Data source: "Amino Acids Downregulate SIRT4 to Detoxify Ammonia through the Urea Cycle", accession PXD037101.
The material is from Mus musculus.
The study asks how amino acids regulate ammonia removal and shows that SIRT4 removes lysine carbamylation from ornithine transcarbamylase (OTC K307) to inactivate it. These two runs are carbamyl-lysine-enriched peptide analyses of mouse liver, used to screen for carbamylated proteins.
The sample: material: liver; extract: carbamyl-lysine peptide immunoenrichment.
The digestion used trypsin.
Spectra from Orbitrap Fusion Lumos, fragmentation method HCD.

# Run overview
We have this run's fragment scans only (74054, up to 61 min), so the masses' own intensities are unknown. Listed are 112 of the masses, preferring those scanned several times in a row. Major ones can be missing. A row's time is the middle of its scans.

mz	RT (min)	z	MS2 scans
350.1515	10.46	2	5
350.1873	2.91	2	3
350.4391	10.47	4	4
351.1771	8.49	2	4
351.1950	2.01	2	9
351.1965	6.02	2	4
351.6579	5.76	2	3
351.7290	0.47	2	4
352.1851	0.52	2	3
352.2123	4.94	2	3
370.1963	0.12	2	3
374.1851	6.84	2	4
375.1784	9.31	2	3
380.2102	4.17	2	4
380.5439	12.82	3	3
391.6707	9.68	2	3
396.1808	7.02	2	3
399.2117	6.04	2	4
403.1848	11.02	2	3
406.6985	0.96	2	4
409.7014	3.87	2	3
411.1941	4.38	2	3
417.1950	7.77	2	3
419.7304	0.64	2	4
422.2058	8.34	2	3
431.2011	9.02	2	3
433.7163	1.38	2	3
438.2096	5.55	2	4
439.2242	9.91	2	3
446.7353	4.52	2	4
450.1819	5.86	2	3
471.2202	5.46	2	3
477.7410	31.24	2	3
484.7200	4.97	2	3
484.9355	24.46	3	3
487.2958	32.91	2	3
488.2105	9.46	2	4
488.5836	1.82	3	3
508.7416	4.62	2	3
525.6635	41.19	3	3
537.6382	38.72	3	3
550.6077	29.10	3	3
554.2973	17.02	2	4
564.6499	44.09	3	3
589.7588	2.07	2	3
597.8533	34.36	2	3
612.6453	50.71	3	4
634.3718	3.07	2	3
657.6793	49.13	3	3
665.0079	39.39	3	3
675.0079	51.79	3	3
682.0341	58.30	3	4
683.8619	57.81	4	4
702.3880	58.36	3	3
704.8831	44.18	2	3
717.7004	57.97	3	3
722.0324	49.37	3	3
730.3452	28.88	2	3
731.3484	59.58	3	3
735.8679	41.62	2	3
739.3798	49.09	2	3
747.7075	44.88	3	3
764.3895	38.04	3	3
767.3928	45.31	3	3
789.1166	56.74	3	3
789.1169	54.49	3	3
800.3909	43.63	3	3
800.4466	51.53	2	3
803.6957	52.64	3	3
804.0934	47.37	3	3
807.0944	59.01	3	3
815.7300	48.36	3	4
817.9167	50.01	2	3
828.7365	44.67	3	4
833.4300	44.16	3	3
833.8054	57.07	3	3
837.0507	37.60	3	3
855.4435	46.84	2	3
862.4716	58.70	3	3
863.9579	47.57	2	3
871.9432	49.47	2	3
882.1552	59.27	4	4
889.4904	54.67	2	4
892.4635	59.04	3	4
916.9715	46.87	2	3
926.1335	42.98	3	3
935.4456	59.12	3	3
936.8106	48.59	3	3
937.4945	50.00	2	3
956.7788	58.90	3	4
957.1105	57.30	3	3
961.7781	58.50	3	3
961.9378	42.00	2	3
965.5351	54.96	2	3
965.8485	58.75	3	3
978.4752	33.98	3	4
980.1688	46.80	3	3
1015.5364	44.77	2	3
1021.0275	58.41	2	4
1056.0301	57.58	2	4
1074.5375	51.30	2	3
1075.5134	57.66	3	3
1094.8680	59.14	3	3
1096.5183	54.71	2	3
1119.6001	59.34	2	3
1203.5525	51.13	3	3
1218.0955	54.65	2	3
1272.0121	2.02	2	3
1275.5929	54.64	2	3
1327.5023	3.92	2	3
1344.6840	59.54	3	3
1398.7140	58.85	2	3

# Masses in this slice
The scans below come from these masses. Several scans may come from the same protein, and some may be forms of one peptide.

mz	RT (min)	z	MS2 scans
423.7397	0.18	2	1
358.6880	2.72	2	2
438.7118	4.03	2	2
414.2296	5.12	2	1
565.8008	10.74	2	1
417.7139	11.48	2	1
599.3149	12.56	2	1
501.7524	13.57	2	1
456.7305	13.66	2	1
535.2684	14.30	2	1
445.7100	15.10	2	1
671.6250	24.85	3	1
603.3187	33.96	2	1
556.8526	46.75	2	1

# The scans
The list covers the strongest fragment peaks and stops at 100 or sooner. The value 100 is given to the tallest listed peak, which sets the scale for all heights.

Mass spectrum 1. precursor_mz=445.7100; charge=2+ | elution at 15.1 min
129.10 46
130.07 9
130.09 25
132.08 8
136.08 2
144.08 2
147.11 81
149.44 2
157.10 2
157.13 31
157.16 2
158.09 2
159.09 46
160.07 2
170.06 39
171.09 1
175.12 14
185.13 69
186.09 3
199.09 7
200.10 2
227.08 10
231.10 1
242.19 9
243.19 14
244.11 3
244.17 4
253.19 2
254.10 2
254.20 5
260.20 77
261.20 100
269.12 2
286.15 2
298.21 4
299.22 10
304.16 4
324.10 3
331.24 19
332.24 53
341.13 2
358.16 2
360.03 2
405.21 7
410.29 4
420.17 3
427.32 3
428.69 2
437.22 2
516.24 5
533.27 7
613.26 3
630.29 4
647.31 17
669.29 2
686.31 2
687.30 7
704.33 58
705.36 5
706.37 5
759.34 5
Peptide: WGNQTER
Est. probability: 0.99
Protein: NADH-ubiquinone oxidoreductase chain 4 (Mtnd4, P03911)
Annotation: 704.33 y6; 159.09 W immonium; 647.31 y5; 175.12 y1; 687.30 y6-NH3; 533.27 y4; 405.21 y3; 516.24 y4-NH3; 630.29 y5-NH3; 304.16 y2; 244.11 b2; 341.13 b3-NH3; 358.16 b3; 286.15 y2-H2O; 158.09 y1-NH3

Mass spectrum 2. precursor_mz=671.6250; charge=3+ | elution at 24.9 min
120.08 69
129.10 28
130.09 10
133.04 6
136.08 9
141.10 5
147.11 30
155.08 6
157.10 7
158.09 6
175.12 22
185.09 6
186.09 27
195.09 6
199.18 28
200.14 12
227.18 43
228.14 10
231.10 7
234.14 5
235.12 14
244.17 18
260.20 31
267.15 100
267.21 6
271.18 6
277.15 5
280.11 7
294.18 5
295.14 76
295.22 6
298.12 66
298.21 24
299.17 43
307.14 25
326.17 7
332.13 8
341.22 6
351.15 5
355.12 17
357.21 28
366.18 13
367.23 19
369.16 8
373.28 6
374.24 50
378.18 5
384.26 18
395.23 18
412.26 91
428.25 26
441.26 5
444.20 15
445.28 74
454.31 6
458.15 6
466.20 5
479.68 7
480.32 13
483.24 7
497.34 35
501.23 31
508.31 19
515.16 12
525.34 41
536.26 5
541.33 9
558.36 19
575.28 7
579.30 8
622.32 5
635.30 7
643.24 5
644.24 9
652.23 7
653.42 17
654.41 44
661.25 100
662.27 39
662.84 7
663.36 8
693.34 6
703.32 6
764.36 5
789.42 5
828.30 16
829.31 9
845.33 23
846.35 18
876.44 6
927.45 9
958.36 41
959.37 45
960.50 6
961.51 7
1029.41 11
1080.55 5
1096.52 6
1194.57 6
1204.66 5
Peptide: not identified

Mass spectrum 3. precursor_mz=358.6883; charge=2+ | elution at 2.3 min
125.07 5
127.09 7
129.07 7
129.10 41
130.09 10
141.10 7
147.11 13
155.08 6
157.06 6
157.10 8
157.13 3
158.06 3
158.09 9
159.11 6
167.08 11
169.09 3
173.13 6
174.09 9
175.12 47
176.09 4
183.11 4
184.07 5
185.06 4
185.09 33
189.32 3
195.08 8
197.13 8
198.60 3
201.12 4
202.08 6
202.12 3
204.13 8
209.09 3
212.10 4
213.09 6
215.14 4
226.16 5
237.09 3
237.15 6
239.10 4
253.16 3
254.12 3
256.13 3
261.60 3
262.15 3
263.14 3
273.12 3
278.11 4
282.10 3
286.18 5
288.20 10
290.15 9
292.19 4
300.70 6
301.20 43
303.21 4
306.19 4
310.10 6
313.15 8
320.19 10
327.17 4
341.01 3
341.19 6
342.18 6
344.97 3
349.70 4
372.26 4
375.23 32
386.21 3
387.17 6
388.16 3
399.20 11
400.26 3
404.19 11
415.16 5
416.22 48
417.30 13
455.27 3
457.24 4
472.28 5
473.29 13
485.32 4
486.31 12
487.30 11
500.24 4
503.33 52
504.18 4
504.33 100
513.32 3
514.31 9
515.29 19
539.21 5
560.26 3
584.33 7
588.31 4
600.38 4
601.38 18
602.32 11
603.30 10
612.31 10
Peptide: NSVGPSR
Est. probability: 0.95
Protein: DnaJ homolog subfamily B member 4 (Dnajb4, Q9D832)
Annotation: 416.22 y4; 175.12 y1; 515.29 y5; 399.20 y4-NH3; 602.32 y6; 158.09 y1-NH3; 174.09 a2; 202.08 b2; 342.18 y3-NH3; 341.19 y3-H2O; 184.07 b2-H2O; 185.06 b2-NH3; 262.15 y2

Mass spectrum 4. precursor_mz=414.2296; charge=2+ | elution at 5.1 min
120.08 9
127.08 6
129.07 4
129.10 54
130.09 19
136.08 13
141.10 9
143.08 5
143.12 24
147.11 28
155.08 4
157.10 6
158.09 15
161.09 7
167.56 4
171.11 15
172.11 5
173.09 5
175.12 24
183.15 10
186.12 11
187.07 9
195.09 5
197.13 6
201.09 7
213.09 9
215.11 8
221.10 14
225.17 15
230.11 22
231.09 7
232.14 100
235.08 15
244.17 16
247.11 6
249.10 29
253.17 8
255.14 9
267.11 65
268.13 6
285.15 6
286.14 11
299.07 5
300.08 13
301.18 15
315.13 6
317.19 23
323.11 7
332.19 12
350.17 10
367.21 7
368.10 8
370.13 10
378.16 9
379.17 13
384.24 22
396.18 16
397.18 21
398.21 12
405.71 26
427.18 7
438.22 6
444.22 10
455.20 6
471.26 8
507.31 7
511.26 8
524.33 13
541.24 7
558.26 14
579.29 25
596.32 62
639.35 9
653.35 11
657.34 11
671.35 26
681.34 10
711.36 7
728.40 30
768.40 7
Peptide: RLNPDGR
Est. probability: 0.98
Protein: DnaJ homolog subfamily B member 4 (Dnajb4, Q9D832) (or a close relative)
Annotation: 232.14 y2; 596.32 b5; 405.71 precursor-NH3 2+; 671.35 y6; 579.29 b5-NH3; 175.12 y1; 384.24 b3; 158.09 y1-NH3; 558.26 y5; 444.22 y4; 215.11 y2-NH3; 253.17 b2-NH3; 367.21 b3-NH3; 541.24 y5-NH3

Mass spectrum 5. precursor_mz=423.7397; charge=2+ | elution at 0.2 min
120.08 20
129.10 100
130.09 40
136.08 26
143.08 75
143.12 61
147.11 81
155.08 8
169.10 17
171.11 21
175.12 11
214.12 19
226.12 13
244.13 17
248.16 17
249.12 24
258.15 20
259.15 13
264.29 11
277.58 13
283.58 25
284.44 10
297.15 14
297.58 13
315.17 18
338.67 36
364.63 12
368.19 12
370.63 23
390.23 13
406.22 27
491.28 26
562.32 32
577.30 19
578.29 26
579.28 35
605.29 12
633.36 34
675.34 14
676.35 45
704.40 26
Peptide: AAAAATAATK
Est. probability: 0.99
Protein: Very-long-chain (3R)-3-hydroxyacyl-CoA dehydratase 2 (Hacd2, Q9D3B1)
Annotation: 129.10 y1-H2O; 147.11 y1; 143.08 b2; 130.09 y1-NH3; 633.36 y7; 562.32 y6; 704.40 y8; 491.28 y5; 214.12 b3; 248.16 y2; 244.13 internal-AAT; 390.23 y4; 226.12 internal-AAT-H2O

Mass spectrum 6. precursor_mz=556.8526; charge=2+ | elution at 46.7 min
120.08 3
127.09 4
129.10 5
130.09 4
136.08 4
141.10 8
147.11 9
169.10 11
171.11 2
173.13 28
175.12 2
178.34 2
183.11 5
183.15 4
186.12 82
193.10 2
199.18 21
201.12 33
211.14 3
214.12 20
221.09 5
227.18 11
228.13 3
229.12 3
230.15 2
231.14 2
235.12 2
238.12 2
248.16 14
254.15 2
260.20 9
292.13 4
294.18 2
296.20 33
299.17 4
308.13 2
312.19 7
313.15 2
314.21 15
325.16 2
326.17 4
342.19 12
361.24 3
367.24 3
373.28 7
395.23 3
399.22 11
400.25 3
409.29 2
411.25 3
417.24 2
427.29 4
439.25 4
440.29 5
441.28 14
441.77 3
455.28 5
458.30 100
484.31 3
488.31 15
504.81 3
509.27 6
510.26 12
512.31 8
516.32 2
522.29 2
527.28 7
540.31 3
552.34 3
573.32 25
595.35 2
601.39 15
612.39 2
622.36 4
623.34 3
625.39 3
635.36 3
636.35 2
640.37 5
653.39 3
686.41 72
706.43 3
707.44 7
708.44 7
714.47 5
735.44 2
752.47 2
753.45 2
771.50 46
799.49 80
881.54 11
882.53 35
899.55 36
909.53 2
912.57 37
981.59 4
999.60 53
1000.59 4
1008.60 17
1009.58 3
Peptide: ISIILDPLTK
Est. probability: 0.99
Protein: NADH-ubiquinone oxidoreductase chain 4 (Mtnd4, P03911)
Annotation: 458.30 y4; 799.49 y7; 686.41 y6; 999.60 y9; 912.57 y8; 201.12 b2; 296.20 b3-H2O; 173.13 a2; 573.32 y5; 199.18 internal-II-CO; 314.21 b3; 248.16 y2; 441.28 y4-NH3; 227.18 internal-II; 147.11 y1; 312.19 internal-PLT; 440.29 y4-H2O; 129.10 y1-H2O; 183.11 b2-H2O; 455.28 internal-IILD; 326.17 internal-LDP; 981.59 y9-H2O; 439.25 internal-ILDP; 427.29 b4; 130.09 y1-NH3; 183.15 internal-PL-CO; 229.12 internal-LD; 400.25 y7 2+; 211.14 internal-PL; 361.24 y3; 230.15 y2-H2O
Likely also present: NVQGIIDILK (2+, m/z 556.84): 214.12 b2; 260.20 y2; 373.28 y3; 488.31 y4; 601.39 y5; 771.50 y7; 899.55 y8

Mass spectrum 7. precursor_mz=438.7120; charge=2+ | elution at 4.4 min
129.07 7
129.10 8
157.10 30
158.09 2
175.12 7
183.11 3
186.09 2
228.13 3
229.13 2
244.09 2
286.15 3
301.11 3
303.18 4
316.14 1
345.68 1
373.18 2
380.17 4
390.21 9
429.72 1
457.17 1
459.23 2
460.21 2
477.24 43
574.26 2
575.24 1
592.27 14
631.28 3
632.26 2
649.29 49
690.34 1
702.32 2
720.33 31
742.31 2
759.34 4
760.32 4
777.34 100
Peptide: VGAGDSSGAR
Est. probability: 0.99
Protein: Very-long-chain (3R)-3-hydroxyacyl-CoA dehydratase 2 (Hacd2, Q9D3B1)
Annotation: 777.34 y9; 649.29 y7; 477.24 y5; 720.33 y8; 157.10 b2; 592.27 y6; 390.21 y4; 129.10 a2; 175.12 y1; 129.07 internal-GA; 303.18 y3; 759.34 y9-H2O; 380.17 y9-H2O 2+; 760.32 y9-NH3; 301.11 internal-GAGD; 228.13 b3; 286.15 y3-NH3; 373.18 y4-NH3; 158.09 y1-NH3; 244.09 internal-AGD; 459.23 y5-H2O; 632.26 y7-NH3; 460.21 y5-NH3; 186.09 internal-GAG; 229.13 y2-NH3; 702.32 y8-H2O; 575.24 y6-NH3; 316.14 y7-H2O 2+

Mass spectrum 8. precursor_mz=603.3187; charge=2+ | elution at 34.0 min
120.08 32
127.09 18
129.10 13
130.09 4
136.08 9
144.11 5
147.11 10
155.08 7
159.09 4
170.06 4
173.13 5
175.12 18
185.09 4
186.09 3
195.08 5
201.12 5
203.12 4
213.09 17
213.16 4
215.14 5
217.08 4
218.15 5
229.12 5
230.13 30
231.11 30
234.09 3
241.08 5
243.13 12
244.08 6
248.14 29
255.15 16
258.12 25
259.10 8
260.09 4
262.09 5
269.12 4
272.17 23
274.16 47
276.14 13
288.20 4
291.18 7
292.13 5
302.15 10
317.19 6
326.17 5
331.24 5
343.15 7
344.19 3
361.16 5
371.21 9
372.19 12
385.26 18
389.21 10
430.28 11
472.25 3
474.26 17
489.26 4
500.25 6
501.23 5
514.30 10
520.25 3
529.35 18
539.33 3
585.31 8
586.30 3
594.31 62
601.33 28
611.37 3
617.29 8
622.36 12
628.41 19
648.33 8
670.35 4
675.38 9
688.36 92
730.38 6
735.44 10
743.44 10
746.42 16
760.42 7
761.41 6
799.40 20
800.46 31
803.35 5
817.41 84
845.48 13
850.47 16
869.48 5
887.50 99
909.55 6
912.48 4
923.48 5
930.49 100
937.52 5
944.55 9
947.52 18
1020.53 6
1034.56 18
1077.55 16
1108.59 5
Peptide: QFIEERDLR
Est. probability: 0.30
Lower-ranked matches: KM[+15.9949]LQKEQER (prob. 0.10)
Annotation for the first candidate: 930.49 y7; 688.36 y5; 817.41 y6; 594.31 precursor-H2O 2+; 120.08 F immonium; 248.14 a2; 258.12 b2-H2O; 799.40 y6-H2O; 175.12 y1; 1077.55 y8; 276.14 b2; 372.19 b3-NH3; 389.21 b3; 371.21 b3-H2O; 259.10 b2-NH3; 500.25 b4-H2O; 501.23 b4-NH3; 670.35 y5-H2O; 912.48 y7-H2O; 288.20 y2

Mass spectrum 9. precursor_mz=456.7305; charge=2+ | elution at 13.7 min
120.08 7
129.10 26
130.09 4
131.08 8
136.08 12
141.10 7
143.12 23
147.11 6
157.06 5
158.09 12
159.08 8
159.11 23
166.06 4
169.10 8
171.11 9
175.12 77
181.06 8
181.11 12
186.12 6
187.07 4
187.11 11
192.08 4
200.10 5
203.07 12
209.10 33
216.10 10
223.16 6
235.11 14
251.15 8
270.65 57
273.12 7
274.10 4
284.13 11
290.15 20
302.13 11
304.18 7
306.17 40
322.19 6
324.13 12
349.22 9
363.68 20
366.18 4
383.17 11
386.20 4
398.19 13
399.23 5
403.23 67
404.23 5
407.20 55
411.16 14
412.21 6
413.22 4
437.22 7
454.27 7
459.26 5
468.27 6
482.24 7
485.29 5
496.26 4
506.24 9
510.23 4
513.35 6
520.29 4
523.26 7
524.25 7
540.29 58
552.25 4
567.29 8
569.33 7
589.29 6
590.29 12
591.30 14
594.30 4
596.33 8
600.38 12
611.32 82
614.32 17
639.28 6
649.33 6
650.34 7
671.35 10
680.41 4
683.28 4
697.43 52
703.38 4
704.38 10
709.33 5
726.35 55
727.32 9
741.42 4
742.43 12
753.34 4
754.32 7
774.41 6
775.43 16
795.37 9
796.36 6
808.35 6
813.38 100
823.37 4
Peptide: VSDAHLDR
Est. probability: 0.99
Protein: Histidine-rich glycoprotein (Hrg, Q9ESB3)
Annotation: 813.38 y7; 611.32 y5; 175.12 y1; 403.23 y3; 540.29 y4; 270.65 y4 2+; 407.20 y7 2+; 726.35 y6; 306.17 y5 2+; 209.10 internal-AH; 159.11 a2; 290.15 y2; 363.68 y6 2+; 411.16 internal-SDAH; 398.19 y7-H2O 2+; 203.07 internal-SD; 181.11 internal-AH-CO; 324.13 internal-DAH; 158.09 y1-NH3; 302.13 b3; 187.11 b2; 284.13 b3-H2O; 795.37 y7-H2O; 159.08 internal-DA-CO; 251.15 internal-HL; 169.10 b2-H2O; 523.26 y4-NH3; 482.24 a5; 273.12 y2-NH3; 322.19 internal-AHL; 223.16 internal-HL-CO; 796.36 y7-NH3; 709.33 y6-NH3; 366.18 internal-HLD; 594.30 y5-NH3; 187.07 internal-DA; 386.20 y3-NH3; 274.10 internal-SDA; 510.23 b5

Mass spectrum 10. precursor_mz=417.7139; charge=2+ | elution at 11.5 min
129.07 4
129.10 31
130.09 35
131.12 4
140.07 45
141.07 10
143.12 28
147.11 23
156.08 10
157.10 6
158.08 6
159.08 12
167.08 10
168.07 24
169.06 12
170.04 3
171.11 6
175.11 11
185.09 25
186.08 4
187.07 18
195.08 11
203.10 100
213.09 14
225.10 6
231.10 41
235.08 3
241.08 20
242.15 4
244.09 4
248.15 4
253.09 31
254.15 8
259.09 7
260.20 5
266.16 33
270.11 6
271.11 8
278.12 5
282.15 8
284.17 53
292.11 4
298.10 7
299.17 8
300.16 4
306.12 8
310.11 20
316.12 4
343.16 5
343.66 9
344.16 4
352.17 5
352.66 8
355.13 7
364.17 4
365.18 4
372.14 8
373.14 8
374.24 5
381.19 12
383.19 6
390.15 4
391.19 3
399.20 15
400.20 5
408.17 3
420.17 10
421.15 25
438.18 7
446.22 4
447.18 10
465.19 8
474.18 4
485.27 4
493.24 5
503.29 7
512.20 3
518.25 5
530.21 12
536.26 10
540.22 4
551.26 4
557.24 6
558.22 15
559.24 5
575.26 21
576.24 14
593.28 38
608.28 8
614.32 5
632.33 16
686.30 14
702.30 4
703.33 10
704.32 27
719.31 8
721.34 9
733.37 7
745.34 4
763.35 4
Peptide: TTEENIK
Est. probability: 0.98
Protein: Hsc70-interacting protein (St13, Q99L47)
Annotation: 203.10 b2; 130.09 y1-NH3; 129.10 y1-H2O; 185.09 b2-H2O; 147.11 y1; 632.33 y5; 175.11 a2; 503.29 y4; 733.37 y6; 260.20 y2; 374.24 y3; 614.32 y5-H2O; 474.18 internal-TEEN; 485.27 y4-H2O

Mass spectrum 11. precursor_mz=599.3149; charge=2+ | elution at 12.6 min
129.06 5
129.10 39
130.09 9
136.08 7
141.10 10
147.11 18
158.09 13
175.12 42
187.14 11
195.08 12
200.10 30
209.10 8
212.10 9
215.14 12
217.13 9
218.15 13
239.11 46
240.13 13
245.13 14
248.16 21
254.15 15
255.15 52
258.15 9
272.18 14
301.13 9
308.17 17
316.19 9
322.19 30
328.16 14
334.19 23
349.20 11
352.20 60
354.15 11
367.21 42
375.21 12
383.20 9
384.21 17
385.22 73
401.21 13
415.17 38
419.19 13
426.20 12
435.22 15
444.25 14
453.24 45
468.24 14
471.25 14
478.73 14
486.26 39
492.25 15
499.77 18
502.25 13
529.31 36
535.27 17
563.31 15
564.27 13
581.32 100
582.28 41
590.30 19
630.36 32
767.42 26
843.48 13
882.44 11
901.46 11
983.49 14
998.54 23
Peptide: LTTDHTPERK
Est. probability: 0.99
Protein: Protein phosphatase Mn(2+)-dependent 1K (Ppm1k, Q8BXN7)
Annotation: 129.10 y1-H2O; 529.31 y4; 630.36 y5; 767.42 y6; 590.30 precursor-H2O 2+; 147.11 y1; 384.21 y6 2+; 492.25 y8 2+; 983.49 y8; 375.21 y6-H2O 2+; 215.14 b2; 882.44 y7; 187.14 a2; 316.19 b3; 130.09 y1-NH3

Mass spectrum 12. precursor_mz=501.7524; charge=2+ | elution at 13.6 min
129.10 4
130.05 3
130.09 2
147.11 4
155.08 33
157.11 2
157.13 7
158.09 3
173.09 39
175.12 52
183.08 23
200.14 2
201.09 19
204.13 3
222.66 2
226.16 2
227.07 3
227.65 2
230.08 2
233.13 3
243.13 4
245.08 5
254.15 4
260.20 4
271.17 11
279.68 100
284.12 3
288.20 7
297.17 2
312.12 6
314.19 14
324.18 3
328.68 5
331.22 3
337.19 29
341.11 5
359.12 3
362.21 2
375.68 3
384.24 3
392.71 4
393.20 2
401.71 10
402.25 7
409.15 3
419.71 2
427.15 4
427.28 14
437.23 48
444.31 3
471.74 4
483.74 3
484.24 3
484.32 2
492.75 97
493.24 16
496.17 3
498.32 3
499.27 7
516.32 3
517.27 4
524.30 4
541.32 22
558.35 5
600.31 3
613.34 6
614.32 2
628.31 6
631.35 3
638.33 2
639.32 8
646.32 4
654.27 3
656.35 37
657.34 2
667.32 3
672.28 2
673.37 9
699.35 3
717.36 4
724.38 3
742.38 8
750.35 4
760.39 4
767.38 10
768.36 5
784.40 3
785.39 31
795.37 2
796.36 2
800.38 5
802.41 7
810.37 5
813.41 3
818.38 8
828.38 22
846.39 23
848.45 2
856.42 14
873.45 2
Peptide: EAEDNLRR
Est. probability: 0.99
Protein: Asparagine--tRNA ligase, cytoplasmic (Nars1, Q8BP47)
Annotation: 279.68 y4 2+; 492.75 precursor-H2O 2+; 175.12 y1; 437.23 y7 2+; 173.09 a2; 656.35 y5-NH3; 785.39 y6-NH3; 337.19 y5 2+; 183.08 b2-H2O; 541.32 y4-NH3; 828.38 b7; 201.09 b2; 493.24 precursor-NH3 2+; 856.42 y7-NH3; 314.19 y2-NH3; 427.28 y3-NH3; 271.17 y4-NH3 2+; 401.71 y6 2+; 673.37 y5; 802.41 y6; 312.12 b3-H2O; 341.11 internal-EDN-H2O; 810.37 b7-H2O; 558.35 y4; 328.68 y5-NH3 2+; 245.08 internal-ED; 427.15 b4-H2O; 392.71 y6-H2O 2+; 227.07 internal-ED-H2O; 158.09 y1-NH3; 359.12 internal-EDN; 331.22 y2; 654.27 b6-H2O; 784.40 y6-H2O; 444.31 y3; 873.45 y7; 230.08 internal-DN; 393.20 y6-NH3 2+; 672.28 b6

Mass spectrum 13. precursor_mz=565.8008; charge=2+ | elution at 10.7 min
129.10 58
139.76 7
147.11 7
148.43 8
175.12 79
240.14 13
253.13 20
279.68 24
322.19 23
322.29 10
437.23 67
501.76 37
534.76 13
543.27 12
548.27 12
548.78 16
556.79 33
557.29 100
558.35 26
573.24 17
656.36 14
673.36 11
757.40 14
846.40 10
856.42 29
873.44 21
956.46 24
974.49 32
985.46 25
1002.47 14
Against scan 12, this peptide measures about 128.10 Da heavier. Shared peaks include scan 12's y1, y4, y4 2+, y5, y7 and y7 2+. Shifted by that mass: scan 12's b7 to 956.46 (b8 here).
Peptide: KEAEDNLRR
Est. probability: 0.95
Protein: Asparagine--tRNA ligase, cytoplasmic (Nars1, Q8BP47)
Annotation: 557.29 precursor-NH3 2+; 175.12 y1; 437.23 y7 2+; 556.79 precursor-H2O 2+; 856.42 y7-NH3; 558.35 y4; 985.46 y8-NH3; 279.68 y4 2+; 956.46 b8; 873.44 y7; 573.24 b5; 240.14 b2-H2O; 673.36 y5

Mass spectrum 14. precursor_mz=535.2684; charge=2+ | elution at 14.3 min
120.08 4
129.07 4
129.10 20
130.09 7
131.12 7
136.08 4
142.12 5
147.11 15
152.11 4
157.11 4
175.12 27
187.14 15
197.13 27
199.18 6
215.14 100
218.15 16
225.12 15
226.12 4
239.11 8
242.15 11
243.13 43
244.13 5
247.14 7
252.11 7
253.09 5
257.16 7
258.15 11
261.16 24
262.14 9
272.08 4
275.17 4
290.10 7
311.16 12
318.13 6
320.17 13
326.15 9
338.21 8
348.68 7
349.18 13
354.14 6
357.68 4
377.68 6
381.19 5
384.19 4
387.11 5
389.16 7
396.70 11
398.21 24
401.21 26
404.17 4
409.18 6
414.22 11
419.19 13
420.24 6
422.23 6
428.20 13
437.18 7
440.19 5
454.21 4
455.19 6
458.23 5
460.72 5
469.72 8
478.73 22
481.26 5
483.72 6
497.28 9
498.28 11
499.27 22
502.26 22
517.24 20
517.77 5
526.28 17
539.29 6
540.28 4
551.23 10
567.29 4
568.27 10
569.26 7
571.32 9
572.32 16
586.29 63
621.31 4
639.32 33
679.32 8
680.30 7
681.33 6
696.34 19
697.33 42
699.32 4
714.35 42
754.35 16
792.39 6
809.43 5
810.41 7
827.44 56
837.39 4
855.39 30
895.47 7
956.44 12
Against scan 11, the neutral mass is about 128.09 Da lighter. Shared peaks include that scan's b2. Shifted by that mass, divided by the ion's charge: scan 11's y4 to 401.21 (y3 here), y5 to 502.26 (y4 here), y6 to 639.32 (y5 here), y6 2+ to 320.17 (y5 2+ here), y7 to 754.35 (y6 here).
Peptide: LTTDHTPER
Est. probability: 0.99
Protein: Protein phosphatase Mn(2+)-dependent 1K (Ppm1k, Q8BXN7)
Annotation: 215.14 b2; 639.32 y5; 855.39 y7; 175.12 y1; 197.13 b2-H2O; 401.21 y3; 478.73 y8 2+; 502.26 y4; 754.35 y6; 187.14 a2; 419.19 y7-H2O 2+; 428.20 y7 2+; 320.17 y5 2+; 956.44 y8; 311.16 y5-H2O 2+; 568.27 b5; 469.72 y8-H2O 2+; 377.68 y6 2+; 318.13 internal-TTD; 455.19 internal-TTDH; 354.14 internal-TDH; 621.31 y5-H2O; 384.19 y3-NH3; 837.39 y7-H2O; 540.28 a5; 157.11 y1-H2O

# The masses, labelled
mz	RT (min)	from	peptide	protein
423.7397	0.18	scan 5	AAAAATAATK	Hacd2
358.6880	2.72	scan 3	NSVGPSR	Dnajb4
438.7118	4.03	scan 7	VGAGDSSGAR	Hacd2
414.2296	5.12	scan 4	RLNPDGR	Dnajb4 (or a close relative)
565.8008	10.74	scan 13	KEAEDNLRR	Nars1
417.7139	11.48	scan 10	TTEENIK	St13
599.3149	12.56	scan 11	LTTDHTPERK	Ppm1k
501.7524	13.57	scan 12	EAEDNLRR	Nars1
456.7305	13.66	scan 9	VSDAHLDR	Hrg
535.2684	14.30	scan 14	LTTDHTPER	Ppm1k
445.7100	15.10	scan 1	WGNQTER	Mtnd4
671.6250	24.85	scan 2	unknown	-
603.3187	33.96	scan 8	QFIEERDLR (only a guess)	-
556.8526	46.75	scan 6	ISIILDPLTK	Mtnd4

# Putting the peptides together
- Scans 1 and 6: 2 peptides of NADH-ubiquinone oxidoreductase chain 4 (Mtnd4, P03911). These scans cover residues 136-142 and 246-255 of its 459 residues.
- Scans 3 and 4: 2 peptides of DnaJ homolog subfamily B member 4 (Dnajb4, Q9D832). These scans cover residues 147-153 and 185-191 of its 337 residues. 1 of the peptides could also come from a close relative.
- Scans 5 and 7: 2 peptides of Very-long-chain (3R)-3-hydroxyacyl-CoA dehydratase 2 (Hacd2, Q9D3B1). These scans cover residues 2-11 and 20-29 of its 254 residues.
- Scans 11 and 14: 2 peptides of Protein phosphatase Mn(2+)-dependent 1K (Ppm1k, Q8BXN7). These scans cover residues 222-231 of its 372 residues.
- Scans 12 and 13: 2 peptides of Asparagine--tRNA ligase, cytoplasmic (Nars1, Q8BP47). These scans cover residues 94-102 of its 559 residues.